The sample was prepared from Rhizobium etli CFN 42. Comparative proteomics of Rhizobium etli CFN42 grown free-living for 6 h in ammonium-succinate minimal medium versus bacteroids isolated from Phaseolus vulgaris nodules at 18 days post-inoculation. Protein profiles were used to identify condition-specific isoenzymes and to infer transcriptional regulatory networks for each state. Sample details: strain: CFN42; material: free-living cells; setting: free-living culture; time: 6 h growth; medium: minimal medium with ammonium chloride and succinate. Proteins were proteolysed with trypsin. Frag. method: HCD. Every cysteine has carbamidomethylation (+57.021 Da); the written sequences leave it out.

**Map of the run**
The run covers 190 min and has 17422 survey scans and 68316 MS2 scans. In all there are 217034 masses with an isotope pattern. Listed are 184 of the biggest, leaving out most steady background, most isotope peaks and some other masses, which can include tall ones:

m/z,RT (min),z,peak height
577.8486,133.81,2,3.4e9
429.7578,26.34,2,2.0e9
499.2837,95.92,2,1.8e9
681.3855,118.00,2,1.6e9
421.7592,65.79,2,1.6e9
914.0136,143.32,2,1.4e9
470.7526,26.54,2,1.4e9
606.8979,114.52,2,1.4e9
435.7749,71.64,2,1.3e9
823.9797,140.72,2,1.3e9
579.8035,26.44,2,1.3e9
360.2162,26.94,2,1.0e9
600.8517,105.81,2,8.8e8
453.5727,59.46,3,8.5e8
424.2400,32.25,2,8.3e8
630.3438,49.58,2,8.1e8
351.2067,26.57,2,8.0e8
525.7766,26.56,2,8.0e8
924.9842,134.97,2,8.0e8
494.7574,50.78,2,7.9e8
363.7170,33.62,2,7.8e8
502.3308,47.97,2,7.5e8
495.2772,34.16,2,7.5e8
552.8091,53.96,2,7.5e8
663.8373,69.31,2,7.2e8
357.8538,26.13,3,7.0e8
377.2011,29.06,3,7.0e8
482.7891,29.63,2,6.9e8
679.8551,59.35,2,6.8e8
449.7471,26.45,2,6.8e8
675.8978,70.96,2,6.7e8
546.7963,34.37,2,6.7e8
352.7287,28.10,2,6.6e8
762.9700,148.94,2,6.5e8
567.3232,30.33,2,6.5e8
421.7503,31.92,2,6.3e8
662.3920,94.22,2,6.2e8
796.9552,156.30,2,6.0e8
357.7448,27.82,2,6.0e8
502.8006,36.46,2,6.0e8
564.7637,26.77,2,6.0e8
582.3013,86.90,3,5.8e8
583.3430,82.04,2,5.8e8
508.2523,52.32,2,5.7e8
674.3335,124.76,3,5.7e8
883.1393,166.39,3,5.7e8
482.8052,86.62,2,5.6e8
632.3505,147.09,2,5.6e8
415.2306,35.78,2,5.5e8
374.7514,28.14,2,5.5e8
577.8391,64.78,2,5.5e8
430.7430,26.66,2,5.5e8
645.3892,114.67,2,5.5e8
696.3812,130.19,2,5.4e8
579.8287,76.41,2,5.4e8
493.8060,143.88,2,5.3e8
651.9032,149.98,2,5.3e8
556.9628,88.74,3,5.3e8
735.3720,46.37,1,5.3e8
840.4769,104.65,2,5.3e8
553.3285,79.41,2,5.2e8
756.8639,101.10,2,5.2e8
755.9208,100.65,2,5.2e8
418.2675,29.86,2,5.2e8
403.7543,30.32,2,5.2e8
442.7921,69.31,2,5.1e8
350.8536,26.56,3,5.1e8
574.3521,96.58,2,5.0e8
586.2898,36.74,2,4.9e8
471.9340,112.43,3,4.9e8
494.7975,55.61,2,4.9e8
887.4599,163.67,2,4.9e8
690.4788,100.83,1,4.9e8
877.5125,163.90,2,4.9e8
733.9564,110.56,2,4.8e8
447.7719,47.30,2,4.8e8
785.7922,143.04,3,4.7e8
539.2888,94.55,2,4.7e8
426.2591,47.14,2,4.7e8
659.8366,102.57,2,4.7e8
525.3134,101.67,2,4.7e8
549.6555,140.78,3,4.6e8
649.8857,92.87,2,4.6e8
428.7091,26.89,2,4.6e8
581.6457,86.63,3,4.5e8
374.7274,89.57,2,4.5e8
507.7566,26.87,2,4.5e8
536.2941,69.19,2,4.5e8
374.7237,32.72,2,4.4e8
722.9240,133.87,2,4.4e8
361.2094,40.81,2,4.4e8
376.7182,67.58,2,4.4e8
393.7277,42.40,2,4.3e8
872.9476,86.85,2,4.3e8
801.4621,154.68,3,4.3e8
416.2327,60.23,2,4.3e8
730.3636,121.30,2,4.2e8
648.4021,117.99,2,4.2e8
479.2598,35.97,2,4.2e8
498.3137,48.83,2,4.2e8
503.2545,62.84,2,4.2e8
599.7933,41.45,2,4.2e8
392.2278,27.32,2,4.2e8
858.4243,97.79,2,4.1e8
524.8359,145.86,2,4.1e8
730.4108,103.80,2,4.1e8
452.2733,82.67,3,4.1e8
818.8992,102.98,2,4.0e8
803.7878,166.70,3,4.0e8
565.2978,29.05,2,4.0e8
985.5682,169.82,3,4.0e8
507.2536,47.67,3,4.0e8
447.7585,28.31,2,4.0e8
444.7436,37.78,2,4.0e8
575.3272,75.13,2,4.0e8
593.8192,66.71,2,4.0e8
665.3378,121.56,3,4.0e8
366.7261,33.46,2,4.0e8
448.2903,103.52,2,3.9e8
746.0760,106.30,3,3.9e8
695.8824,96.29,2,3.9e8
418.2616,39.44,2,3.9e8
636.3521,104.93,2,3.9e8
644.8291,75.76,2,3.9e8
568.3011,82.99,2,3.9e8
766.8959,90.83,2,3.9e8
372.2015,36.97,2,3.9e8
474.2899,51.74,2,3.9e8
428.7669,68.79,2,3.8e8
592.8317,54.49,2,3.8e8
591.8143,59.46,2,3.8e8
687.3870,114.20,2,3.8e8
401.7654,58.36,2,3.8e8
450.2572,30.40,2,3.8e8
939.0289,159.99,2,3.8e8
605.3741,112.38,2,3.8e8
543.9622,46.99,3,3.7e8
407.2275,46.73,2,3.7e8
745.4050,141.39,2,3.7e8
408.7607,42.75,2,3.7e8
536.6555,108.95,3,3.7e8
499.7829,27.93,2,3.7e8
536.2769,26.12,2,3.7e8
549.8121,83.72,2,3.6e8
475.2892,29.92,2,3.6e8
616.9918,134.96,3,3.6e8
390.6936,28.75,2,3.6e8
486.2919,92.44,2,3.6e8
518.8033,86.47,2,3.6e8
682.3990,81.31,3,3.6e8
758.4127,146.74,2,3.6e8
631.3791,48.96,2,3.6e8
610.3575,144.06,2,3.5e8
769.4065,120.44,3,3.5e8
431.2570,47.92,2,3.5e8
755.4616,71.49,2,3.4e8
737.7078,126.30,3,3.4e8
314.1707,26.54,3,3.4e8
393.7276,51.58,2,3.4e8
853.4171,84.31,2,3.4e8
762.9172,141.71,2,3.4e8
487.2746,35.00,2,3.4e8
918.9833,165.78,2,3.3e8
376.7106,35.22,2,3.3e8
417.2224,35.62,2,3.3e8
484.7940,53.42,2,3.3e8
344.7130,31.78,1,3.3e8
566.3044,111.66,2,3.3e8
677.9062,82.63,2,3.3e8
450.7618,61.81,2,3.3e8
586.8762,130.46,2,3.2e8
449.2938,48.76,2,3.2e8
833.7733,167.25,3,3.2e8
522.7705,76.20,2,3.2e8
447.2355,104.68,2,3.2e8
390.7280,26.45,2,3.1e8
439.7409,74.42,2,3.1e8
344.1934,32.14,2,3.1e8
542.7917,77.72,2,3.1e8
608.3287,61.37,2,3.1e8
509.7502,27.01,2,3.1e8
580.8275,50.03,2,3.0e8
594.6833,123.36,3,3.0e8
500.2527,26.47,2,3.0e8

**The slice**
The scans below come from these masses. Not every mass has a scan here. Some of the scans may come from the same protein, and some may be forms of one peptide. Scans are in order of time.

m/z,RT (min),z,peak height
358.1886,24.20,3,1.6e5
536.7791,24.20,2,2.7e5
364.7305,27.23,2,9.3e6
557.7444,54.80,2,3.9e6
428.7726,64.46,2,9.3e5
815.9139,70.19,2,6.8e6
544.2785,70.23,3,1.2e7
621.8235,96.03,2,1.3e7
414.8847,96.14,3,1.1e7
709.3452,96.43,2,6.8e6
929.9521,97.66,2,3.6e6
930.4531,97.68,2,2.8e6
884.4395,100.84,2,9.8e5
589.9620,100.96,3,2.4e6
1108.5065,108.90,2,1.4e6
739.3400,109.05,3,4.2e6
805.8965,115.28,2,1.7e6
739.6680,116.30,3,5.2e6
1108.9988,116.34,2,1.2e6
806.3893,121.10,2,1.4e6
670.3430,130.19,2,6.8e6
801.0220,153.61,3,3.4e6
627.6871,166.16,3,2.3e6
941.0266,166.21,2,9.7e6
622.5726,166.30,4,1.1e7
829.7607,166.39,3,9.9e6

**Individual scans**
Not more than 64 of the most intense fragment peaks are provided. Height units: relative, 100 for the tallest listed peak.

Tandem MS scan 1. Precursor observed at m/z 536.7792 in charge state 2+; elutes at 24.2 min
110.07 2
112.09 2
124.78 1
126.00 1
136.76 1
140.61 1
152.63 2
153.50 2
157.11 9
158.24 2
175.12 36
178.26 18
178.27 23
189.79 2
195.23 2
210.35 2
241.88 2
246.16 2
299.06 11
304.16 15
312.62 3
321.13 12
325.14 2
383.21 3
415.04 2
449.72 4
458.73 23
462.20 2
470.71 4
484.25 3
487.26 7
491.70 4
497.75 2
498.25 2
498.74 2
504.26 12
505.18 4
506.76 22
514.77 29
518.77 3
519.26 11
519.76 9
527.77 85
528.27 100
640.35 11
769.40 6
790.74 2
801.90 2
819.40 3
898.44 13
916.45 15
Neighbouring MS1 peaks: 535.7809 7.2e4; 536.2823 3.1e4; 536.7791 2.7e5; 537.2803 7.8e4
Peak annotations:
m/z 112.09: Imm-R-NH3
m/z 157.11: y_1-H2O
m/z 175.12: y_1
m/z 304.16: y_2
m/z 449.72: b_7(2+)
m/z 458.73: y_7(2+)
m/z 484.25: b_4
m/z 527.77: prec-H2O(2+)
m/z 528.27: prec-NH3(2+)
m/z 640.35: b_5
m/z 769.40: b_6
m/z 819.40: y_6
m/z 898.44: b_7
m/z 916.45: y_7
Rank 1: RPTEREER [very high]

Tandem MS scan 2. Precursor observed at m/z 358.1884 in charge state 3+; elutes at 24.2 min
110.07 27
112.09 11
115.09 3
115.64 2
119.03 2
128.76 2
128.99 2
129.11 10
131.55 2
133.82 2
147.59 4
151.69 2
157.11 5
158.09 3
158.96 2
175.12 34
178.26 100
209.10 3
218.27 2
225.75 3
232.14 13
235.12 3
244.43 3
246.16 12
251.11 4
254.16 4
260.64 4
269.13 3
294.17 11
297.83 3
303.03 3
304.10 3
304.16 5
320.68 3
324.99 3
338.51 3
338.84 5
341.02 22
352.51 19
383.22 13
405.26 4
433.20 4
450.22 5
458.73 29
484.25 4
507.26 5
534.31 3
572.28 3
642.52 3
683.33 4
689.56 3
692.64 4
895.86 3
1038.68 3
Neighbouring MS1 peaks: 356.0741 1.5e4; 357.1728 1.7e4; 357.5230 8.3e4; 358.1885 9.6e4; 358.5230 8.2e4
Same neutral mass as scan 1, at another charge and at about the same time. Shared peaks include that scan's b_4, y_1, y_2 and y_7(2+).
Peak annotations:
m/z 112.09: Imm-R-NH3
m/z 157.11: y_1-H2O
m/z 158.09: y_1-NH3
m/z 175.12: y_1
m/z 254.16: b_2
m/z 304.16: y_2
m/z 320.68: b_5(2+)
m/z 352.51: prec-NH3(3+)
m/z 433.20: y_3
m/z 450.22: y_7-NH3(2+)
m/z 458.73: y_7(2+)
m/z 484.25: b_4
m/z 572.28: y_4-NH3
Rank 1: RPTEREER [very high]

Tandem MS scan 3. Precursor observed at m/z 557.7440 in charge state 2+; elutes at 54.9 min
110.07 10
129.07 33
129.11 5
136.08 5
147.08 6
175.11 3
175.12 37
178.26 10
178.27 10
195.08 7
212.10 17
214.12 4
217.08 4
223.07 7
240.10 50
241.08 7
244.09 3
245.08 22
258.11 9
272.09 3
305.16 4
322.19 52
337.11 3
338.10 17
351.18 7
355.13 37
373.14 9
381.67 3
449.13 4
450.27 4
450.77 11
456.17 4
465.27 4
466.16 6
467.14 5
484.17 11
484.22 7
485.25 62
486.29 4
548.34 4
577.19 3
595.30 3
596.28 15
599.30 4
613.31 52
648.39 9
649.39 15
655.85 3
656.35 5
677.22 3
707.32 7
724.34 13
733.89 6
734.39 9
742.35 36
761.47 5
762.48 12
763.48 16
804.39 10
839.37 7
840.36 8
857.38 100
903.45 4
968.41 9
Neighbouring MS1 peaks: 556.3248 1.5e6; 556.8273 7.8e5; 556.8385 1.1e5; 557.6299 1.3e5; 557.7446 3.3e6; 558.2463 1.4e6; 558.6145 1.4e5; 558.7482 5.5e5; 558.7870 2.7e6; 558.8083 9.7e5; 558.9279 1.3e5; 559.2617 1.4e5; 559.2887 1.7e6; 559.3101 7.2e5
Peak annotations:
m/z 136.08: Imm-Y
m/z 175.12: y_1
m/z 217.08: int. DE-CO
m/z 240.10: b_2-H2O
m/z 241.08: b_2-NH3
m/z 244.09: int. QD
m/z 245.08: int. DE
m/z 258.11: b_2
m/z 305.16: y_2-NH3
m/z 322.19: y_2
m/z 355.13: b_3-H2O
m/z 373.14: b_3
m/z 484.17: b_4-H2O
m/z 484.22: y_7-H2O(2+)
m/z 485.25: y_3
m/z 595.30: y_4-H2O
m/z 596.28: y_4-NH3
m/z 613.31: y_4
m/z 724.34: y_5-H2O
m/z 742.35: y_5
m/z 839.37: y_6-H2O
m/z 840.36: y_6-NH3
m/z 857.38: y_6
m/z 968.41: y_7-NH3
Rank 1: EQDEQYFR [very high]

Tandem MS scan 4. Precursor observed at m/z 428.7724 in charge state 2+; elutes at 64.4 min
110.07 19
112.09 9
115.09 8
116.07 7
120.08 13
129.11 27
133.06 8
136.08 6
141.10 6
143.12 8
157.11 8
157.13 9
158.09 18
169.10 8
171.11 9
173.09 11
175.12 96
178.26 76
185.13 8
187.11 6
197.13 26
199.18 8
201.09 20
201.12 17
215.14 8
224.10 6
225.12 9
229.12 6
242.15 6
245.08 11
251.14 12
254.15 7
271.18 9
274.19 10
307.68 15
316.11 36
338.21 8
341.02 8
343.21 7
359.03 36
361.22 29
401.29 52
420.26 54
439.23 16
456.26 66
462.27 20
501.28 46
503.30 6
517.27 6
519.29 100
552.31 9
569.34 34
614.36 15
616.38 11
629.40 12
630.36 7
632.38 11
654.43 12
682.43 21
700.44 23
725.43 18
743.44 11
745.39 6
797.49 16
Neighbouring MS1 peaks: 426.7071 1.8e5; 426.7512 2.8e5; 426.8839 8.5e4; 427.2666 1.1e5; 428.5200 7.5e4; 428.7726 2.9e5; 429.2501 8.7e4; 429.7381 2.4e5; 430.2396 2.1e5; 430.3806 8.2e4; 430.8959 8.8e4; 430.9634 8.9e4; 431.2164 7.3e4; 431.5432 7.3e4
Peak annotations:
m/z 112.09: Imm-R-NH3
m/z 157.11: y_1-H2O
m/z 158.09: y_1-NH3
m/z 175.12: y_1
m/z 271.18: y_2-NH3
m/z 401.29: y_3
m/z 420.26: prec-NH3(2+)
m/z 439.23: b_4-NH3
m/z 456.26: b_4
m/z 552.31: b_5-NH3
m/z 569.34: b_5
m/z 629.40: y_5
m/z 654.43: a_6
m/z 682.43: b_6
m/z 700.44: y_6
Rank 1: RALDLLR [very high]

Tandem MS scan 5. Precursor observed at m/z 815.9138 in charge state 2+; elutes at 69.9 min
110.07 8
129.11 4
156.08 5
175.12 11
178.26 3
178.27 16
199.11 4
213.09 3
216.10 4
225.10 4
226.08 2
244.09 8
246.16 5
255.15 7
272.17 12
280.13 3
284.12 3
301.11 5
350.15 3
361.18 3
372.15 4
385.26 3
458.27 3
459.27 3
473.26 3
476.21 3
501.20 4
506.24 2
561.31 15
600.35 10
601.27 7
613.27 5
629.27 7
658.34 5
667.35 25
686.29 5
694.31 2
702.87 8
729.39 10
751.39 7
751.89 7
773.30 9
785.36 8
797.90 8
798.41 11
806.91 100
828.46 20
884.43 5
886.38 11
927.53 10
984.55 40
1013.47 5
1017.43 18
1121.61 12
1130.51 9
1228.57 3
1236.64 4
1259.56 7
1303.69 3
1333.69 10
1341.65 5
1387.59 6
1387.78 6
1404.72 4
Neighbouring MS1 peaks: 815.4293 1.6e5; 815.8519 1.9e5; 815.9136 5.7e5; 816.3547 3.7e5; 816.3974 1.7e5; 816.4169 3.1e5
Peak annotations:
m/z 110.07: Imm-H
m/z 175.12: y_1
m/z 199.11: a_2
m/z 213.09: int. PD
m/z 216.10: int. SQ
m/z 255.15: y_2-NH3
m/z 272.17: y_2
m/z 280.13: b_3-H2O
m/z 284.12: int. APD
m/z 350.15: int. PDH
m/z 385.26: y_3
m/z 506.24: int. PDHGV
m/z 561.31: y_10(2+)
m/z 600.35: y_5
m/z 629.27: b_6-H2O
m/z 658.34: y_12-H2O(2+)
m/z 667.35: y_12(2+)
m/z 686.29: b_7-H2O
m/z 702.87: y_13(2+)
m/z 729.39: y_6
m/z 751.39: y_14(2+)
m/z 751.89: y_14(2+)+i
m/z 785.36: b_8-H2O
m/z 806.91: prec-H2O(2+)
m/z 828.46: y_7
m/z 884.43: b_9-H2O
m/z 927.53: y_8
m/z 984.55: y_9
m/z 1013.47: b_10-H2O
m/z 1121.61: y_10
m/z 1228.57: b_12-H2O
m/z 1236.64: y_11
m/z 1333.69: y_12
m/z 1341.65: b_13-H2O
m/z 1404.72: y_13
Rank 1: EPAPDHGVVESQLPR [very high]
Probably mixed in: NEGAEIMLCHDADR, charge 2, m/z 815.85; its peaks: b_2 244.09, b_3 301.11, y_3 361.18, b_4 372.15, y_4 476.21, b_5 501.20, y_5 613.27, y_6 773.30, y_7 886.38, y_8 1017.43, y_9 1130.51, y_10 1259.56

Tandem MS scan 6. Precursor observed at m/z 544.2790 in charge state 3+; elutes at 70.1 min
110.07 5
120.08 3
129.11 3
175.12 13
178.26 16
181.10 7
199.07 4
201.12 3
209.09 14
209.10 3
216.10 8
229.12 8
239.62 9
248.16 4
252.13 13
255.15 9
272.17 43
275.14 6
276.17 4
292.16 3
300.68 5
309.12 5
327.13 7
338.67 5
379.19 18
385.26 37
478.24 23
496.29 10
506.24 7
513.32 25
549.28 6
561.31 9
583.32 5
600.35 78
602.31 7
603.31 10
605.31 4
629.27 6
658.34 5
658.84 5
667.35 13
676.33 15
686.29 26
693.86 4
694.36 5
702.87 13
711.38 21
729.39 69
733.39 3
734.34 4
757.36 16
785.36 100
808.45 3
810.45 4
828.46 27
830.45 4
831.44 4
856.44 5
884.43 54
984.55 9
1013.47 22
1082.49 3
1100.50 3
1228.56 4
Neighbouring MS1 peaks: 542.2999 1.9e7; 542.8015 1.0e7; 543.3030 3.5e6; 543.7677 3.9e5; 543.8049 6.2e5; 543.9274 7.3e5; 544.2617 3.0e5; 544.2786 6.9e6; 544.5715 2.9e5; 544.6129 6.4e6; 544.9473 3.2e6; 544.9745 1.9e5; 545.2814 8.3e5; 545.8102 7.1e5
The same neutral mass as scan 5, at another charge and at about the same time. Shared peaks include that scan's y_3, y_5, y_6, y_7, y_9, y_10(2+), y_12(2+) and y_13(2+).
Peak annotations:
m/z 110.07: Imm-H
m/z 175.12: y_1
m/z 201.12: int. VE-CO
m/z 209.09: b_2-H2O
m/z 216.10: int. SQ
m/z 229.12: int. VE
m/z 255.15: y_2-NH3
m/z 272.17: y_2
m/z 292.16: y_5-NH3(2+)
m/z 300.68: y_5(2+)
m/z 385.26: y_3
m/z 496.29: y_4-NH3
m/z 506.24: int. PDHGV
m/z 513.32: y_4
m/z 561.31: y_10(2+)
m/z 583.32: y_5-NH3
m/z 600.35: y_5
m/z 605.31: int. PDHGVV
m/z 629.27: b_6-H2O
m/z 658.34: y_12-H2O(2+)
m/z 658.84: y_12-H2O(2+)+i
m/z 667.35: y_12(2+)
m/z 686.29: b_7-H2O
m/z 693.86: y_13-H2O(2+)
m/z 694.36: y_13-NH3(2+)
m/z 702.87: y_13(2+)
m/z 711.38: y_6-H2O
m/z 729.39: y_6
m/z 785.36: b_8-H2O
m/z 810.45: y_7-H2O
m/z 828.46: y_7
m/z 884.43: b_9-H2O
m/z 984.55: y_9
m/z 1013.47: b_10-H2O
m/z 1100.50: b_11-H2O
m/z 1228.56: b_12-H2O
Rank 1: EPAPDHGVVESQLPR [very high]

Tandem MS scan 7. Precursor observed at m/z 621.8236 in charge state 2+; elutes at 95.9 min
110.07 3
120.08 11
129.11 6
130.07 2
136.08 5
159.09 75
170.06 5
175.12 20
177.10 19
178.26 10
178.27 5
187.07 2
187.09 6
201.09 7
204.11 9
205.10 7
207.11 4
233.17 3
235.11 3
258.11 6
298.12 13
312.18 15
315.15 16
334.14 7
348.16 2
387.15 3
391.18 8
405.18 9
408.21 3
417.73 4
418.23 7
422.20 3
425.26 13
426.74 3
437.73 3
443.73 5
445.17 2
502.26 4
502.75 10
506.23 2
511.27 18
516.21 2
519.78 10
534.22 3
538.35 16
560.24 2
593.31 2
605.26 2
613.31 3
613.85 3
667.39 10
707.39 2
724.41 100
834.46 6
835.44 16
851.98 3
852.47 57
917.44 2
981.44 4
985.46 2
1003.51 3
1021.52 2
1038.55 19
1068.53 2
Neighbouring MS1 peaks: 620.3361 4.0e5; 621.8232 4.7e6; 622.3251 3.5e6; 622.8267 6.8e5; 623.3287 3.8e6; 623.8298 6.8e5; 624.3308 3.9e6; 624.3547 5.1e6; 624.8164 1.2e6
Peak annotations:
m/z 110.07: Imm-H
m/z 120.08: Imm-F
m/z 159.09: Imm-W
m/z 175.12: y_1
m/z 177.10: a_2
m/z 187.07: int. GE
m/z 187.09: b_2-H2O
m/z 205.10: b_2
m/z 312.18: y_2
m/z 315.15: int. WQ
m/z 391.18: b_3
m/z 417.73: y_7-H2O(2+)
m/z 418.23: y_7-NH3(2+)
m/z 425.26: y_3
m/z 426.74: y_7(2+)
m/z 511.27: y_8-NH3(2+)
m/z 519.78: y_8(2+)
m/z 538.35: y_4
m/z 593.31: y_9(2+)
m/z 613.31: prec-NH3(2+)
m/z 667.39: y_5
m/z 707.39: y_6-NH3
m/z 724.41: y_6
m/z 834.46: y_7-H2O
m/z 835.44: y_7-NH3
m/z 852.47: y_7
m/z 1021.52: y_8-NH3
m/z 1038.55: y_8
m/z 1068.53: b_9
Rank 1: GFWQGEIIHR [very high]

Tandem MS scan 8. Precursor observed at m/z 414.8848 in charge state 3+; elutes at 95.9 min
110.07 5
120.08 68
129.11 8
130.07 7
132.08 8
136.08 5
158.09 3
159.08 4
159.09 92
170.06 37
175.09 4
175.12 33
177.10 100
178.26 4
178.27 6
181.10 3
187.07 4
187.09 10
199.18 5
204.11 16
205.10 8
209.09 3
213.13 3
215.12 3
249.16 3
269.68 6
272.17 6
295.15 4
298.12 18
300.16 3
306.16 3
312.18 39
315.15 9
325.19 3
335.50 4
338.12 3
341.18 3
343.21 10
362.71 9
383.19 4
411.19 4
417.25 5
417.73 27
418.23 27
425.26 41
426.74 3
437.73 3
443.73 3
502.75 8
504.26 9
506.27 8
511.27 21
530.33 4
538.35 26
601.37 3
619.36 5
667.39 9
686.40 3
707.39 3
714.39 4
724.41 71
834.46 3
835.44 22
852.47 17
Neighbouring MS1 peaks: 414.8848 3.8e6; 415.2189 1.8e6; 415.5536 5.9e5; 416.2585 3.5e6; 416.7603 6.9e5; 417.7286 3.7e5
Same neutral mass as scan 7, in a different charge state and at about the same time. Recurring here: that scan's y_1, y_2, y_3, y_4, y_5, y_6, y_7 and y_7(2+).
Peak annotations:
m/z 110.07: Imm-H
m/z 120.08: Imm-F
m/z 158.09: y_1-NH3
m/z 159.08: int. GE-CO
m/z 159.09: Imm-W
m/z 175.12: y_1
m/z 177.10: a_2
m/z 187.07: int. GE
m/z 187.09: b_2-H2O
m/z 205.10: b_2
m/z 213.13: y_3(2+)
m/z 269.68: y_4(2+)
m/z 295.15: y_2-NH3
m/z 300.16: int. GEI
m/z 312.18: y_2
m/z 315.15: int. WQ
m/z 325.19: y_5-H2O(2+)
m/z 362.71: y_6(2+)
m/z 417.73: y_7-H2O(2+)
m/z 418.23: y_7-NH3(2+)
m/z 425.26: y_3
m/z 426.74: y_7(2+)
m/z 511.27: y_8-NH3(2+)
m/z 538.35: y_4
m/z 667.39: y_5
m/z 707.39: y_6-NH3
m/z 724.41: y_6
m/z 834.46: y_7-H2O
m/z 835.44: y_7-NH3
m/z 852.47: y_7
Rank 1: GFWQGEIIHR [very high]
Probably mixed in: REFAPLIIER, charge 3, m/z 415.24; its peaks: y_3 417.25, b_4 504.26, y_4 530.33, b_6 714.39

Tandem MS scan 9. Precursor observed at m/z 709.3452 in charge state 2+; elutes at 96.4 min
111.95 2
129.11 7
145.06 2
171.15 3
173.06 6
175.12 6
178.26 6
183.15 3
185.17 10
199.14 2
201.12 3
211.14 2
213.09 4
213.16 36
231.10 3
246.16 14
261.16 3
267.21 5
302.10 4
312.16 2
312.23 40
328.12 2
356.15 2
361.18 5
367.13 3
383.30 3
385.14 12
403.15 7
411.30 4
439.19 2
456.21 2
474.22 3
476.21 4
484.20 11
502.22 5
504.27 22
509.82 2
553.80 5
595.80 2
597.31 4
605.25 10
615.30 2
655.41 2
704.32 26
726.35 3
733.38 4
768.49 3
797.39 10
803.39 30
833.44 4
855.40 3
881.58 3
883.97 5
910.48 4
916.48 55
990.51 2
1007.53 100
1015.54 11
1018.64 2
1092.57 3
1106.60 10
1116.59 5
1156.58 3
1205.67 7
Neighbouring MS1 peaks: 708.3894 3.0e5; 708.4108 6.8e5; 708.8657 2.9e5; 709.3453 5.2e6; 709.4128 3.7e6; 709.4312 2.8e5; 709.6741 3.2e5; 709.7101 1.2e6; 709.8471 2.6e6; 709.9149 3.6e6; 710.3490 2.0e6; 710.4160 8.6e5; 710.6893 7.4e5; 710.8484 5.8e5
Peak annotations:
m/z 145.06: a_2
m/z 173.06: b_2
m/z 175.12: y_1
m/z 246.16: y_2
m/z 302.10: b_3
m/z 312.23: int. VLV
m/z 361.18: y_3
m/z 385.14: b_4-H2O
m/z 403.15: b_4
m/z 411.30: int. VLVV
m/z 474.22: a_5
m/z 476.21: y_4
m/z 484.20: b_5-H2O
m/z 502.22: b_5
m/z 605.25: y_5
m/z 615.30: b_6
m/z 704.32: y_6
m/z 803.39: y_7
m/z 916.48: y_8
m/z 1015.54: y_9
m/z 1116.59: y_10
Rank 1: GDETVLVVEDDAR [very high]

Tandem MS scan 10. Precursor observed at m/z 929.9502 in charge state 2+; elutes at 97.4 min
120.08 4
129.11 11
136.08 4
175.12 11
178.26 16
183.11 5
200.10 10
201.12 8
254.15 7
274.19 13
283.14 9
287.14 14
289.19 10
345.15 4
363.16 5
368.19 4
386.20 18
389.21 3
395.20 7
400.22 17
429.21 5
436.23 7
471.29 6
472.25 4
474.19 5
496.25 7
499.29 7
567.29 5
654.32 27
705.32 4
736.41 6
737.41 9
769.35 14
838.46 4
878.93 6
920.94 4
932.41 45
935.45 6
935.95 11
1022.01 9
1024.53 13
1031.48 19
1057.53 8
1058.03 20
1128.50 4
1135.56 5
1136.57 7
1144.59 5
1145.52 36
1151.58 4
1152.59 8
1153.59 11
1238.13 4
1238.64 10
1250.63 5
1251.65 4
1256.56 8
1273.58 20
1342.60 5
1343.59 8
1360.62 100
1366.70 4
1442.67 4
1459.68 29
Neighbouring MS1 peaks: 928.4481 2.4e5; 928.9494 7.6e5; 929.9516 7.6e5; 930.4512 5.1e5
Peak annotations:
m/z 136.08: Imm-Y
m/z 175.12: y_1
m/z 183.11: b_2-H2O
m/z 200.10: int. AQ
m/z 201.12: b_2
m/z 254.15: b_3-H2O
m/z 287.14: int. SAQ
m/z 386.20: int. SAQV
m/z 395.20: y_3
m/z 400.22: b_4
m/z 429.21: int. VSQN
m/z 471.29: a_5
m/z 496.25: y_4
m/z 499.29: b_5
m/z 567.29: y_5
m/z 654.32: y_6
m/z 769.35: y_7
m/z 932.41: y_8
m/z 1031.48: y_9
m/z 1128.50: y_10-NH3
m/z 1145.52: y_10
m/z 1256.56: y_11-NH3
m/z 1273.58: y_11
m/z 1342.60: y_12-H2O
m/z 1343.59: y_12-NH3
m/z 1360.62: y_12
m/z 1459.68: y_13
Rank 1: ISAQVSQNVYDSATGYR [very high]

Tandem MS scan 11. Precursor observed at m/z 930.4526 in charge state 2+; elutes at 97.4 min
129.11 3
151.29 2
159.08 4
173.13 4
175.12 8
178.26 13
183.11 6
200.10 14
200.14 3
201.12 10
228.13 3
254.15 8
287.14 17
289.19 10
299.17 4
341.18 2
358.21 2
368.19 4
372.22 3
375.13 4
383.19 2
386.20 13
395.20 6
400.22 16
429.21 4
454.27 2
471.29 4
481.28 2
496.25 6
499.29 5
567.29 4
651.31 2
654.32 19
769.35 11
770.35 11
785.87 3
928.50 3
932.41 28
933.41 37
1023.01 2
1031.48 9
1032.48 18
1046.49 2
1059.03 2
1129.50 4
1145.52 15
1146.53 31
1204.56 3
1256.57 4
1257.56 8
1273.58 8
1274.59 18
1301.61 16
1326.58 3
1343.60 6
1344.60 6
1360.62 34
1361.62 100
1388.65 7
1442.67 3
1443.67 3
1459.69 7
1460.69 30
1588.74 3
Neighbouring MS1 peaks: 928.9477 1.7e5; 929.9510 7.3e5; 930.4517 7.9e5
Peak annotations:
m/z 173.13: a_2
m/z 175.12: y_1
m/z 183.11: b_2-H2O
m/z 201.12: b_2
m/z 254.15: b_3-H2O
m/z 287.14: int. SAQ
m/z 299.17: int. AQV
m/z 372.22: a_4
m/z 383.19: b_4-NH3
m/z 386.20: int. SAQV
m/z 395.20: y_3
m/z 400.22: b_4
m/z 429.21: int. VSQN
m/z 471.29: a_5
m/z 481.28: b_5-H2O
m/z 496.25: y_4
m/z 499.29: b_5
m/z 567.29: y_5
m/z 654.32: y_6
m/z 769.35: y_7
m/z 770.35: y_7+i
m/z 785.87: y_14-NH3(2+)
m/z 932.41: y_8
m/z 933.41: y_8+i
m/z 1031.48: y_9
m/z 1032.48: y_9+i
m/z 1145.52: y_10
m/z 1146.53: y_10+i
m/z 1256.57: y_11-NH3
m/z 1273.58: y_11
m/z 1274.59: y_11+i
m/z 1343.60: y_12-NH3
m/z 1344.60: y_12-NH3+i
m/z 1360.62: y_12
m/z 1361.62: y_12+i
m/z 1442.67: y_13-NH3
m/z 1443.67: y_13-NH3+i
m/z 1459.69: y_13
m/z 1460.69: y_13+i
Rank 1: ISAQVSQNVYDSATGYR via the M+1 peak [very high]

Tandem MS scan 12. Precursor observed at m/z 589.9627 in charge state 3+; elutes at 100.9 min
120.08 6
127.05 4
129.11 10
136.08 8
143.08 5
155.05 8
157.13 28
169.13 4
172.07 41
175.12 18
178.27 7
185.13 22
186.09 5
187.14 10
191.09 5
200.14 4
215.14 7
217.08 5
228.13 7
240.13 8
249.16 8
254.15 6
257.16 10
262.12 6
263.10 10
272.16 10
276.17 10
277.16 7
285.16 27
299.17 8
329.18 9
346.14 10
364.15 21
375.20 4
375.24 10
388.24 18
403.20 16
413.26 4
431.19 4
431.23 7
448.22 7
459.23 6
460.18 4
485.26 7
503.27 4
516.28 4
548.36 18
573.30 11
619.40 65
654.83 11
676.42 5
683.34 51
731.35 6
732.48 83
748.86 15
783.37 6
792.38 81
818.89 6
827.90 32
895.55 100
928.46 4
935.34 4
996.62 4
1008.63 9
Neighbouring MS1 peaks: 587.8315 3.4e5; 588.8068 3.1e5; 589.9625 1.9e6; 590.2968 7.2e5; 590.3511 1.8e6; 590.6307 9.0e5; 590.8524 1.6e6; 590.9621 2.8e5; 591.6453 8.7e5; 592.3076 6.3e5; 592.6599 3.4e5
Peak annotations:
m/z 136.08: Imm-Y
m/z 157.13: a_2
m/z 175.12: y_1
m/z 185.13: b_2
m/z 254.15: b_3-H2O
m/z 272.16: b_3
m/z 375.20: a_4
m/z 388.24: y_3
m/z 403.20: b_4
m/z 485.26: y_4-H2O
m/z 503.27: y_4
m/z 573.30: y_10(2+)
m/z 654.83: y_11(2+)
m/z 683.34: y_12(2+)
m/z 748.86: y_13(2+)
m/z 783.37: y_14-H2O(2+)
m/z 792.38: y_14(2+)
m/z 818.89: y_15-H2O(2+)
m/z 827.90: y_15(2+)
m/z 928.46: y_8-NH3
Rank 1: LASMGYTVLEAEN[Deamidated]GRR [high]

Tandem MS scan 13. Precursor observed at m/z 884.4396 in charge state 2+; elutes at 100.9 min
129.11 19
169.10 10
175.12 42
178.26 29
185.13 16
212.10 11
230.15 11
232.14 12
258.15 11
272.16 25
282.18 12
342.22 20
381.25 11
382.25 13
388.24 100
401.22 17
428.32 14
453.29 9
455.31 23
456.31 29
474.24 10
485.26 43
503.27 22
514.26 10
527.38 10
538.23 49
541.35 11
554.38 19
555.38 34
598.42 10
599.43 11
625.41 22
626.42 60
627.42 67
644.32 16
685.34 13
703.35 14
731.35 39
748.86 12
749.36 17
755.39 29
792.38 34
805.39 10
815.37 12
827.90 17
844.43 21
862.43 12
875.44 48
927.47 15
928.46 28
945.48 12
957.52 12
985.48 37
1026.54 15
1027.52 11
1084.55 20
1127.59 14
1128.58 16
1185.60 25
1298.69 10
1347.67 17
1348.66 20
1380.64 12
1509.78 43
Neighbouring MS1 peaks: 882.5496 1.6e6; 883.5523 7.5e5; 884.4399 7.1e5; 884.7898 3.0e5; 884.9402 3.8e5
The same neutral mass as scan 12, in a different charge state and at about the same time. Shared peaks include scan 12's b_2, b_3, y_1, y_3, y_4, y_13(2+), y_14(2+) and y_15(2+).
Peak annotations:
m/z 175.12: y_1
m/z 185.13: b_2
m/z 272.16: b_3
m/z 388.24: y_3
m/z 485.26: y_4-H2O
m/z 503.27: y_4
m/z 514.26: y_9-NH3(2+)
m/z 685.34: y_6-H2O
m/z 703.35: y_6
m/z 748.86: y_13(2+)
m/z 749.36: y_13(2+)+i
m/z 792.38: y_14(2+)
m/z 805.39: b_8-H2O
m/z 815.37: y_7-NH3
m/z 827.90: y_15(2+)
m/z 875.44: prec-H2O(2+)
m/z 927.47: y_8-H2O
m/z 928.46: y_8-NH3
m/z 945.48: y_8
m/z 1026.54: y_9-H2O
m/z 1027.52: y_9-NH3
m/z 1127.59: y_10-H2O
m/z 1128.58: y_10-NH3
m/z 1347.67: y_12-H2O
m/z 1348.66: y_12-NH3
m/z 1380.64: b_13
Rank 1: LASMGYTVLEAEN[Deamidated]GRR [very high]

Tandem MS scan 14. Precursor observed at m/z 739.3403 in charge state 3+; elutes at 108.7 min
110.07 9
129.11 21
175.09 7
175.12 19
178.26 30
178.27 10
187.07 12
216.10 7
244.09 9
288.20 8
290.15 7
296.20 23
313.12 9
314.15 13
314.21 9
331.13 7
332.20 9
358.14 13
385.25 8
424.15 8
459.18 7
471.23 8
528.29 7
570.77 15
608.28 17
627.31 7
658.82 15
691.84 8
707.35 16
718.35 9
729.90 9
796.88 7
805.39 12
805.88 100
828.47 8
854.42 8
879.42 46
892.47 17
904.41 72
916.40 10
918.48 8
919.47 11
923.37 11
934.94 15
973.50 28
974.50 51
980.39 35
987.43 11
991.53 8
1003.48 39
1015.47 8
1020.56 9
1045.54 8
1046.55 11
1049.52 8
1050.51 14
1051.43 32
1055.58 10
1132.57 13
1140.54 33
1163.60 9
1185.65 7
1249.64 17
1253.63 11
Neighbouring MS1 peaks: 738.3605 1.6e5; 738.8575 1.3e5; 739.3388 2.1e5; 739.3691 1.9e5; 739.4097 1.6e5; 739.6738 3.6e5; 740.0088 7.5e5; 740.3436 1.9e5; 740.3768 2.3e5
Peak annotations:
m/z 110.07: Imm-H
m/z 175.12: y_1
m/z 187.07: b_2
m/z 216.10: a_3
m/z 244.09: b_3
m/z 313.12: b_4-H2O
m/z 331.13: b_4
m/z 358.14: int. PME
m/z 459.18: b_5
m/z 471.23: int. PMEL
m/z 570.77: y_11(2+)
m/z 608.28: int. PMELH
m/z 627.31: y_12(2+)
m/z 691.84: y_13(2+)
m/z 707.35: int. PMELHV
m/z 718.35: y_7
m/z 796.88: y_15-H2O(2+)
m/z 805.88: y_15(2+)
m/z 879.42: y_16(2+)
m/z 904.41: y_9
m/z 934.94: y_17-NH3(2+)
m/z 1003.48: y_10
m/z 1015.47: y_19(2+)
m/z 1140.54: y_11
m/z 1253.63: y_12
Rank 1: ADGSQFPMELHVGEATANGER [very high]

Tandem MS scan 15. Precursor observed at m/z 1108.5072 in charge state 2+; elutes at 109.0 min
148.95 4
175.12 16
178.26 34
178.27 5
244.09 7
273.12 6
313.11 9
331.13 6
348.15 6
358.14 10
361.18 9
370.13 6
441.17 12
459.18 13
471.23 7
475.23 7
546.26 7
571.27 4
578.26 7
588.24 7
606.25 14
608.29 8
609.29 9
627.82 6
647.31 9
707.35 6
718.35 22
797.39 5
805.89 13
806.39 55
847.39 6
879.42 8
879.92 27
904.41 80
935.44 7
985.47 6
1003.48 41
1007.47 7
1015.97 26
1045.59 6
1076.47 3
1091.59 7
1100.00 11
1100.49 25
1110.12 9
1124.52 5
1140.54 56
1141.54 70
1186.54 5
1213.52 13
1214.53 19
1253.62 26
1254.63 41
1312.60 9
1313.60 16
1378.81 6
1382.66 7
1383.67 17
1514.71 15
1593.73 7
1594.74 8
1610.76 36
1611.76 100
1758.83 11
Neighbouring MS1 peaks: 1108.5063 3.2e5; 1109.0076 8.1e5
Same neutral mass as scan 14, in a different charge state and at about the same time. Recurring here: that scan's y_1, y_7, y_9, y_10, y_11, y_12, y_15(2+) and y_16(2+).
Peak annotations:
m/z 175.12: y_1
m/z 244.09: b_3
m/z 273.12: int. GSQ
m/z 313.11: b_4-H2O
m/z 331.13: b_4
m/z 358.14: int. PME
m/z 361.18: y_3
m/z 441.17: b_5-H2O
m/z 459.18: b_5
m/z 471.23: int. PMEL
m/z 475.23: y_4
m/z 546.26: y_5
m/z 578.26: a_6
m/z 588.24: b_6-H2O
m/z 606.25: b_6
m/z 608.29: int. PMELH
m/z 647.31: y_6
m/z 707.35: int. PMELHV
m/z 718.35: y_7
m/z 805.89: y_15(2+)
m/z 847.39: y_8
m/z 879.42: y_16(2+)
m/z 904.41: y_9
m/z 985.47: y_10-H2O
m/z 1003.48: y_10
m/z 1076.47: b_10
m/z 1140.54: y_11
m/z 1141.54: y_11+i
m/z 1213.52: b_11
m/z 1214.53: b_11+i
m/z 1253.62: y_12
m/z 1312.60: b_12
m/z 1382.66: y_13
m/z 1593.73: y_15-NH3
m/z 1594.74: y_15-NH3+i
m/z 1610.76: y_15
Rank 1: ADGSQFPMELHVGEATANGER [very high]

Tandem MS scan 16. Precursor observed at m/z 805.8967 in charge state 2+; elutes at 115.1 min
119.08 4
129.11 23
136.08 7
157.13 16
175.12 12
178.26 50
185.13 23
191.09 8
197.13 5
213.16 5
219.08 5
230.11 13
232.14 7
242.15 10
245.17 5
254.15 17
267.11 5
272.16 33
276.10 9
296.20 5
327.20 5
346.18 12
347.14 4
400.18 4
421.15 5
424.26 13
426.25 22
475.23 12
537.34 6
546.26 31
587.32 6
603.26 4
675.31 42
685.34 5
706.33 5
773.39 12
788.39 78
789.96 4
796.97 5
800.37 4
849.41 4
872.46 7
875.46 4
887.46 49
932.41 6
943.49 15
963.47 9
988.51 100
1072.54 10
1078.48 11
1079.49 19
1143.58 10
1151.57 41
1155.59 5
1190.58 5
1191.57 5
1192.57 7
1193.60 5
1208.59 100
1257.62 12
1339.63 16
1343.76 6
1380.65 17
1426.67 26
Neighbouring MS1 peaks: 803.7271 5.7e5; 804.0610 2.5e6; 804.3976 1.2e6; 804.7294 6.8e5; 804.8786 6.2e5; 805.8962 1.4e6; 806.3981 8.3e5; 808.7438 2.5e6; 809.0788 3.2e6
Relative to scan 13, the neutral mass is about 157.09 Da lighter. Recurring here: that scan's b_2, b_3 and y_1. Shifted by that mass: that scan's y_4 to 346.18 (y_3 here), y_6 to 546.26 (y_5 here), y_8 to 788.39 (y_7 here).
Peak annotations:
m/z 136.08: Imm-Y
m/z 157.13: a_2
m/z 175.12: y_1
m/z 185.13: b_2
m/z 191.09: int. SM-CO
m/z 213.16: int. VL
m/z 219.08: int. SM
m/z 232.14: y_2
m/z 254.15: b_3-H2O
m/z 272.16: b_3
m/z 276.10: int. SMG
m/z 346.18: y_3
m/z 347.14: int. ASMG
m/z 475.23: y_4
m/z 546.26: y_5
m/z 675.31: y_6
m/z 706.33: b_7-H2O
m/z 788.39: y_7
m/z 887.46: y_8
m/z 988.51: y_9
m/z 1151.57: y_10
m/z 1190.58: y_11-H2O
m/z 1191.57: y_11-NH3
m/z 1192.57: y_11-NH3+i
m/z 1208.59: y_11
m/z 1339.63: y_12
m/z 1426.67: y_13
Rank 1: LASMGYTVLEAENGR [very high]

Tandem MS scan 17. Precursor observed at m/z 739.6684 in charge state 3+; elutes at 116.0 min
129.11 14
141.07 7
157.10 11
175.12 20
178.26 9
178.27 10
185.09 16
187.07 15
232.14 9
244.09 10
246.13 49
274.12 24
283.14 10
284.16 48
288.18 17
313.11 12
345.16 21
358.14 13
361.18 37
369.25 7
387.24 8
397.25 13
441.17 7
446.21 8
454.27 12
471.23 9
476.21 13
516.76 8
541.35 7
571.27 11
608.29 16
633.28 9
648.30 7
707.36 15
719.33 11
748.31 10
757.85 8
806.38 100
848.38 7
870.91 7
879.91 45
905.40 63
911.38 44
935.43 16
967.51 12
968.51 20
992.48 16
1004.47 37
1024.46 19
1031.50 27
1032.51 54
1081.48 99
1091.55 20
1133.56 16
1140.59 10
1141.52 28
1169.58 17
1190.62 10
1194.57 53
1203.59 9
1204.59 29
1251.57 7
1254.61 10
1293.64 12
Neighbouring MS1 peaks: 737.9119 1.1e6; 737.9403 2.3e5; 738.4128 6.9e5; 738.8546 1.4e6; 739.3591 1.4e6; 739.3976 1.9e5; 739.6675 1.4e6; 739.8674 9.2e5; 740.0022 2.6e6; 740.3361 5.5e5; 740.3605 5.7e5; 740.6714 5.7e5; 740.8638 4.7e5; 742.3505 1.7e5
Compared with scan 15, the neutral mass is about 0.98 Da heavier. The peaks in common include that scan's b_3, y_1 and y_3. Shifted by that mass: that scan's y_4 to 476.21, y_6 to 648.30, y_7 to 719.33, y_8 to 848.38, y_9 to 905.40.
Peak annotations:
m/z 175.12: y_1
m/z 187.07: b_2
m/z 244.09: b_3
m/z 313.11: b_4-H2O
m/z 358.14: int. PME
m/z 361.18: y_3
m/z 441.17: b_5-H2O
m/z 471.23: int. PMEL
m/z 476.21: y_4
m/z 571.27: y_11(2+)
m/z 608.29: int. PMELH
m/z 648.30: y_6
m/z 707.36: int. PMELHV
m/z 719.33: y_7
m/z 757.85: y_14(2+)
m/z 806.38: y_15(2+)
m/z 848.38: y_8
m/z 870.91: y_16-H2O(2+)
m/z 879.91: y_16(2+)
m/z 905.40: y_9
m/z 935.43: y_17-NH3(2+)
m/z 1004.47: y_10
m/z 1141.52: y_11
m/z 1254.61: y_12
Rank 1: ADGSQFPMELHVGEATAN[Deamidated]GER [very high]

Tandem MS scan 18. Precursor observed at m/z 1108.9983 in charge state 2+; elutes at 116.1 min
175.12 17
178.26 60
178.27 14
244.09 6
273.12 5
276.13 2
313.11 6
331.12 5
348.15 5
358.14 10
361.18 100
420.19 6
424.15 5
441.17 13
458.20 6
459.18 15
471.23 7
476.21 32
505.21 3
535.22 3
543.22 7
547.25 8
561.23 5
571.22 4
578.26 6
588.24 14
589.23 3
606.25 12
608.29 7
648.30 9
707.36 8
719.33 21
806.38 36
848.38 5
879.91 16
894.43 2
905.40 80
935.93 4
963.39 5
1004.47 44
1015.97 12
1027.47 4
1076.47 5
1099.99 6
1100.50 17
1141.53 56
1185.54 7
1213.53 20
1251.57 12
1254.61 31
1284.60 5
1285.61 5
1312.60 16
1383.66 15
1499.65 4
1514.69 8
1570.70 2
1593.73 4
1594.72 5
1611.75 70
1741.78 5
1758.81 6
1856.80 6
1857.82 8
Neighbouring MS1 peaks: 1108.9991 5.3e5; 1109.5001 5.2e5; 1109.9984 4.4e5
The same neutral mass as scan 17, in a different charge state and at about the same time. The peaks in common include that scan's y_7, y_8, y_9, y_10, y_11, y_12, y_15(2+) and y_16(2+).
Peak annotations:
m/z 175.12: y_1
m/z 244.09: b_3
m/z 273.12: int. GSQ
m/z 276.13: int. QF
m/z 313.11: b_4-H2O
m/z 331.12: b_4
m/z 358.14: int. PME
m/z 361.18: y_3
m/z 420.19: int. GSQF
m/z 441.17: b_5-H2O
m/z 458.20: y_4-H2O
m/z 459.18: b_5
m/z 471.23: int. PMEL
m/z 476.21: y_4
m/z 505.21: int. FPME
m/z 547.25: y_5
m/z 578.26: a_6
m/z 588.24: b_6-H2O
m/z 589.23: b_6-NH3
m/z 606.25: b_6
m/z 608.29: int. PMELH
m/z 648.30: y_6
m/z 707.36: int. PMELHV
m/z 719.33: y_7
m/z 806.38: y_15(2+)
m/z 848.38: y_8
m/z 879.91: y_16(2+)
m/z 905.40: y_9
m/z 963.39: b_9
m/z 1004.47: y_10
m/z 1015.97: y_19(2+)
m/z 1076.47: b_10
m/z 1099.99: prec-H2O(2+)
m/z 1141.53: y_11
m/z 1185.54: a_11
m/z 1213.53: b_11
m/z 1254.61: y_12
m/z 1284.60: a_12
m/z 1285.61: a_12+i
m/z 1312.60: b_12
m/z 1383.66: y_13
m/z 1514.69: y_14
m/z 1593.73: y_15-H2O
m/z 1594.72: y_15-NH3
m/z 1611.75: y_15
m/z 1741.78: b_17
m/z 1758.81: y_16
m/z 1856.80: b_18
Rank 1: ADGSQFPMELHVGEATAN[Deamidated]GER [very high]

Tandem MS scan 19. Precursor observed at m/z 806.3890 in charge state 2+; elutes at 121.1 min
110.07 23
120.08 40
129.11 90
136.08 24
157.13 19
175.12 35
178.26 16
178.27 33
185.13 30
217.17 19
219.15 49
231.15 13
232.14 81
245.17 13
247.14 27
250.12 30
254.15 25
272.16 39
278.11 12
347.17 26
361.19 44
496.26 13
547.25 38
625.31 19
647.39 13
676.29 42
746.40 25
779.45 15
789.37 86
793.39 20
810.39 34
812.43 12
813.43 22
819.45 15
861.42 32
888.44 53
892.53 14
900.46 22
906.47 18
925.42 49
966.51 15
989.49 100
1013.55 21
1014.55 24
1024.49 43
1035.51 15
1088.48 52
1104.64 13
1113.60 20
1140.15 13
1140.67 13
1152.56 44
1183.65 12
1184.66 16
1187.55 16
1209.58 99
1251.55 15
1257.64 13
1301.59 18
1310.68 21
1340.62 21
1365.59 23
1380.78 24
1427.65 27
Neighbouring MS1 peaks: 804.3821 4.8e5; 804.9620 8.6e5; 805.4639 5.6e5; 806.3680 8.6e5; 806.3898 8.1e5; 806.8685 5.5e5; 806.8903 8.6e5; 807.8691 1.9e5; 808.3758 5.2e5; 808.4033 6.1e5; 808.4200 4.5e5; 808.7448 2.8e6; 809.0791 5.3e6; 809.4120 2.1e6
Compared with scan 16, the neutral mass is about 0.98 Da heavier. Recurring here: scan 16's b_2, b_3, y_1 and y_2. Moved by the same mass: that scan's y_3 to 347.17, y_5 to 547.25, y_6 to 676.29, y_7 to 789.37, y_8 to 888.44.
Peak annotations:
m/z 136.08: Imm-Y
m/z 157.13: a_2
m/z 175.12: y_1
m/z 185.13: b_2
m/z 232.14: y_2
m/z 254.15: b_3-H2O
m/z 272.16: b_3
m/z 347.17: y_3
m/z 547.25: y_5
m/z 676.29: y_6
m/z 789.37: y_7
m/z 888.44: y_8
m/z 989.49: y_9
m/z 1152.56: y_10
m/z 1209.58: y_11
m/z 1340.62: y_12
m/z 1427.65: y_13
Rank 1: LASMGYTVLEAEN[Deamidated]GR [very high]

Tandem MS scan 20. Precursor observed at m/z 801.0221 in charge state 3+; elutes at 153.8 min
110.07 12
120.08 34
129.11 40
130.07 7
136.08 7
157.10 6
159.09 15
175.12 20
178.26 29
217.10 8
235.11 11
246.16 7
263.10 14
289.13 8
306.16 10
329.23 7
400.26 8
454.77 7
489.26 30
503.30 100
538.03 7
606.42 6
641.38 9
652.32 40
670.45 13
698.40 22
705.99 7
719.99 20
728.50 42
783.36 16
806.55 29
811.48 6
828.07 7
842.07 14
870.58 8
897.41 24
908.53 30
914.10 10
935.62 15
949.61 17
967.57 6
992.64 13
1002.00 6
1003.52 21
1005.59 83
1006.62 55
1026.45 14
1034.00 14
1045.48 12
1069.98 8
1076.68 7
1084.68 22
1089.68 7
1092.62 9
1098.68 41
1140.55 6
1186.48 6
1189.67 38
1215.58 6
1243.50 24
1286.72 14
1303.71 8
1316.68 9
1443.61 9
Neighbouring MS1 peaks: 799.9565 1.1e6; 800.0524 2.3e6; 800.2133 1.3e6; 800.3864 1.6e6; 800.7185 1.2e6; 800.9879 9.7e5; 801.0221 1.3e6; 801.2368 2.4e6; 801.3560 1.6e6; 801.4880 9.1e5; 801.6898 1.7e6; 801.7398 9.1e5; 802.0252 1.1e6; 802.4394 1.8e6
Peak annotations:
m/z 110.07: Imm-H
m/z 120.08: Imm-F
m/z 136.08: Imm-Y
m/z 159.09: Imm-W
m/z 175.12: y_1
m/z 235.11: a_2
m/z 246.16: y_2
m/z 263.10: b_2
m/z 489.26: y_4
m/z 652.32: y_5
m/z 783.36: y_6
m/z 897.41: y_7
m/z 1026.45: y_8
m/z 1045.48: b_9
m/z 1069.98: y_18(2+)
m/z 1140.55: b_10-H2O
m/z 1186.48: y_9
m/z 1215.58: b_11
m/z 1243.50: y_10
m/z 1443.61: y_12
Rank 1: FDGTITHWSIGCENMYGWAR [very high]

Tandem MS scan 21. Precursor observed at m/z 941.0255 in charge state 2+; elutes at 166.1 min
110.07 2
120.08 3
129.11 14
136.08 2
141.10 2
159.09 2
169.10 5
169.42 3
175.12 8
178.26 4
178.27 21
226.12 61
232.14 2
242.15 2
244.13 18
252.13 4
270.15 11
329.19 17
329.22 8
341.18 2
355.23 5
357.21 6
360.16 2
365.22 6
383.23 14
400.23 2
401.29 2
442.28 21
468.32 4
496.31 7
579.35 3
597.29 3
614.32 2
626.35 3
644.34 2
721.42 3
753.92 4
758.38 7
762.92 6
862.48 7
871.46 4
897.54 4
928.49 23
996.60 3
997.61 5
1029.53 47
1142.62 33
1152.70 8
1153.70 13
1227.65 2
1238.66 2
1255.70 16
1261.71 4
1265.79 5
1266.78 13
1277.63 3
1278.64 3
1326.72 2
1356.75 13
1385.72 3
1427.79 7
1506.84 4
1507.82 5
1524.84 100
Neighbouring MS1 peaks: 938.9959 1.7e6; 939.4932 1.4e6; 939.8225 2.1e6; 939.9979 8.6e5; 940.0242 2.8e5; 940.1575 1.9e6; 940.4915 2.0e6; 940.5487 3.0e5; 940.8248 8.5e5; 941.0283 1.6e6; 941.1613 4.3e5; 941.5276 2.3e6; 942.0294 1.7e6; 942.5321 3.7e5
Peak annotations:
m/z 141.10: int. PA-CO
m/z 169.10: int. PA
m/z 175.12: y_1
m/z 226.12: b_3-H2O
m/z 232.14: y_2
m/z 244.13: b_3
m/z 252.13: int. PAT-H2O
m/z 270.15: int. PAT
m/z 329.19: y_3
m/z 329.22: a_4
m/z 357.21: b_4
m/z 383.23: int. IPAT
m/z 442.28: y_4
m/z 496.31: int. PATLI
m/z 626.35: b_7
m/z 644.34: y_6
m/z 721.42: b_8-H2O
m/z 753.92: y_15-H2O(2+)
m/z 758.38: y_7
m/z 762.92: y_15(2+)
m/z 871.46: y_8
m/z 928.49: y_9
m/z 1029.53: y_10
m/z 1142.62: y_11
m/z 1255.70: y_12
m/z 1356.75: y_13
m/z 1427.79: y_14
m/z 1506.84: y_15-H2O
m/z 1507.82: y_15-NH3
m/z 1524.84: y_15
Rank 1: GSVIPATLITGLNSDLPGR [high]; alternatively GSVIPATLITGINSDLPGR [very low]

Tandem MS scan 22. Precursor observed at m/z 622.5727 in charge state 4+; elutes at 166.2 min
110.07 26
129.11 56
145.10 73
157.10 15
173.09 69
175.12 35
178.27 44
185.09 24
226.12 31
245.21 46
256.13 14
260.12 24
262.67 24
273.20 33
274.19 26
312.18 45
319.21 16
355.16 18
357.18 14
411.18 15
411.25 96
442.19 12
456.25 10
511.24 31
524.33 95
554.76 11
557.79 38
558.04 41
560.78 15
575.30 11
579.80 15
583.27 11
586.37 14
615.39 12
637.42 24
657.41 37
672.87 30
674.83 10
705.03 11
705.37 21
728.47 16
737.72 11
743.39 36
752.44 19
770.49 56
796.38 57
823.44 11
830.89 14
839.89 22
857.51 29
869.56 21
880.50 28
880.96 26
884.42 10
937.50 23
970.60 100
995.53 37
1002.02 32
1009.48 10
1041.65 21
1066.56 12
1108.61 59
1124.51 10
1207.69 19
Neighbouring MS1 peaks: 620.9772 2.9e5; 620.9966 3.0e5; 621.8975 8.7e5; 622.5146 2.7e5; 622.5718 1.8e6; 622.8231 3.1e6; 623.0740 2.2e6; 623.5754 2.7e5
Peak annotations:
m/z 110.07: Imm-H
m/z 145.10: a_2
m/z 157.10: int. SP-CO
m/z 173.09: b_2
m/z 175.12: y_1
m/z 185.09: int. SP
m/z 226.12: int. PQ
m/z 256.13: int. ASP
m/z 260.12: b_3
m/z 262.67: y_4(2+)
m/z 312.18: y_2
m/z 319.21: y_5(2+)
m/z 355.16: int. PQE
m/z 357.18: b_4
m/z 411.25: y_3
m/z 442.19: int. SPQE
m/z 524.33: y_4
m/z 557.79: y_20(4+)
m/z 558.04: y_20(4+)+i
m/z 583.27: int. PQELD
m/z 637.42: y_5
m/z 672.87: y_12(2+)
m/z 743.39: y_20(3+)
m/z 752.44: y_6
m/z 823.44: y_15(2+)
m/z 880.50: y_8
m/z 880.96: y_16(2+)
m/z 937.50: y_17(2+)
m/z 995.53: y_9
m/z 1002.02: y_18(2+)
m/z 1108.61: y_10
m/z 1207.69: y_11
Rank 1: TASPQELDAMVHVLDGADILVHR [very high]

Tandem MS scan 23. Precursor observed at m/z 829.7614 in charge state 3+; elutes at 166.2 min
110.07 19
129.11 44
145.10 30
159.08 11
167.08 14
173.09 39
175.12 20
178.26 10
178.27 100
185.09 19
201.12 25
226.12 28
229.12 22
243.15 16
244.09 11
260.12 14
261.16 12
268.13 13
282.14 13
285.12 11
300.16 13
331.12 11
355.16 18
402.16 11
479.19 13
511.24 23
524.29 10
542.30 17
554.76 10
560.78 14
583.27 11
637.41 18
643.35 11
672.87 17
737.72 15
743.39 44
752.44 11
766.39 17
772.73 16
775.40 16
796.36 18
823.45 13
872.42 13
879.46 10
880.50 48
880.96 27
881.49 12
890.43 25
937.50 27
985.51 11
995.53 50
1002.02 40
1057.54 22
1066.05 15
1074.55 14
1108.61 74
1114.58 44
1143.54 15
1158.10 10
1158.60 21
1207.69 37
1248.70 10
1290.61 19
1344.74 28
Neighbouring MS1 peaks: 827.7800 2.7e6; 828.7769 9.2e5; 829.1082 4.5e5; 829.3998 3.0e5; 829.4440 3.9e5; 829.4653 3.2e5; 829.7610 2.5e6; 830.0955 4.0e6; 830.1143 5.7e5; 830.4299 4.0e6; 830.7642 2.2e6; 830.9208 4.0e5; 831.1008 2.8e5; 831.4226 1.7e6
Same neutral mass as scan 22, at another charge and at about the same time. Recurring here: scan 22's y_10, y_11, y_12(2+), y_15(2+), y_16(2+), y_17(2+), y_18(2+) and y_20(3+).
Peak annotations:
m/z 110.07: Imm-H
m/z 145.10: a_2
m/z 159.08: int. AS
m/z 167.08: int. SP-H2O
m/z 173.09: b_2
m/z 175.12: y_1
m/z 185.09: int. SP
m/z 201.12: int. LD-CO
m/z 226.12: int. PQ
m/z 229.12: int. LD
m/z 244.09: int. DGA
m/z 260.12: b_3
m/z 300.16: int. LDA
m/z 355.16: int. PQE
m/z 583.27: int. PQELD
m/z 637.41: y_5
m/z 672.87: y_12(2+)
m/z 743.39: y_20(3+)
m/z 752.44: y_6
m/z 823.45: y_15(2+)
m/z 880.50: y_8
m/z 880.96: y_16(2+)
m/z 937.50: y_17(2+)
m/z 995.53: y_9
m/z 1002.02: y_18(2+)
m/z 1057.54: y_19-NH3(2+)
m/z 1066.05: y_19(2+)
m/z 1108.61: y_10
m/z 1114.58: y_20(2+)
m/z 1143.54: b_11
m/z 1158.10: y_21(2+)
m/z 1158.60: y_21(2+)+i
m/z 1207.69: y_11
m/z 1344.74: y_12
Rank 1: TASPQELDAMVHVLDGADILVHR [very high]

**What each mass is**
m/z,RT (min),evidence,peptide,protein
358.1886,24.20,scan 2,RPTEREER,trbI
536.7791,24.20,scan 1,RPTEREER,trbI
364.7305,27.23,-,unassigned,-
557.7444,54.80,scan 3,EQDEQYFR,trbI
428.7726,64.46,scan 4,RALDLLR,fixL
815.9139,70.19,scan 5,EPAPDHGVVESQLPR,fixL
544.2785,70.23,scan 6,EPAPDHGVVESQLPR,fixL
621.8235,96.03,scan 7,GFWQGEIIHR,fixL
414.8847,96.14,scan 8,GFWQGEIIHR,fixL
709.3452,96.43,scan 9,GDETVLVVEDDAR,fixL
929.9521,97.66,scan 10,ISAQVSQNVYDSATGYR,trbI
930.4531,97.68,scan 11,ISAQVSQNVYDSATGYR via the M+1 peak,trbI
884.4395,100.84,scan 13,LASMGYTVLEAEN[Deamidated]GRR,fixL
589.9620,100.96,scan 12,LASMGYTVLEAEN[Deamidated]GRR,fixL
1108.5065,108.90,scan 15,ADGSQFPMELHVGEATANGER,fixL
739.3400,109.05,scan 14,ADGSQFPMELHVGEATANGER,fixL
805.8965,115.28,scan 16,LASMGYTVLEAENGR,fixL
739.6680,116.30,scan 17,ADGSQFPMELHVGEATAN[Deamidated]GER,fixL
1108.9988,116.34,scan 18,ADGSQFPMELHVGEATAN[Deamidated]GER,fixL
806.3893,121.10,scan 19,LASMGYTVLEAEN[Deamidated]GR,fixL
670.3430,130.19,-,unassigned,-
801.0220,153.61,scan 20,FDGTITHWSIGCENMYGWAR,fixL
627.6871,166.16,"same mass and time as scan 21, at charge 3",GSVIPATLITGLNSDLPGR,trbI
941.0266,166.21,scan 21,GSVIPATLITGLNSDLPGR,trbI
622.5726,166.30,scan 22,TASPQELDAMVHVLDGADILVHR,fixL
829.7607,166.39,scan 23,TASPQELDAMVHVLDGADILVHR,fixL

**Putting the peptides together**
- Scans 1, 2, 3, 10, 11 and 21: 4 peptides of Conjugal transfer protein I (trbI, Q2K2Q2). These scans cover residues 111-118, 135-142 and 247-282 of its 435 residues.
- Scans 4, 5, 6, 7, 8, 9, 12, 13, 14, 15, 16, 17, 18, 19, 20, 22 and 23: 9 peptides of Sensor protein FixL (fixL, Q9FDG2). These scans cover residues 10-52, 83-92, 223-243, 505-532 and 541-562 of its 641 residues.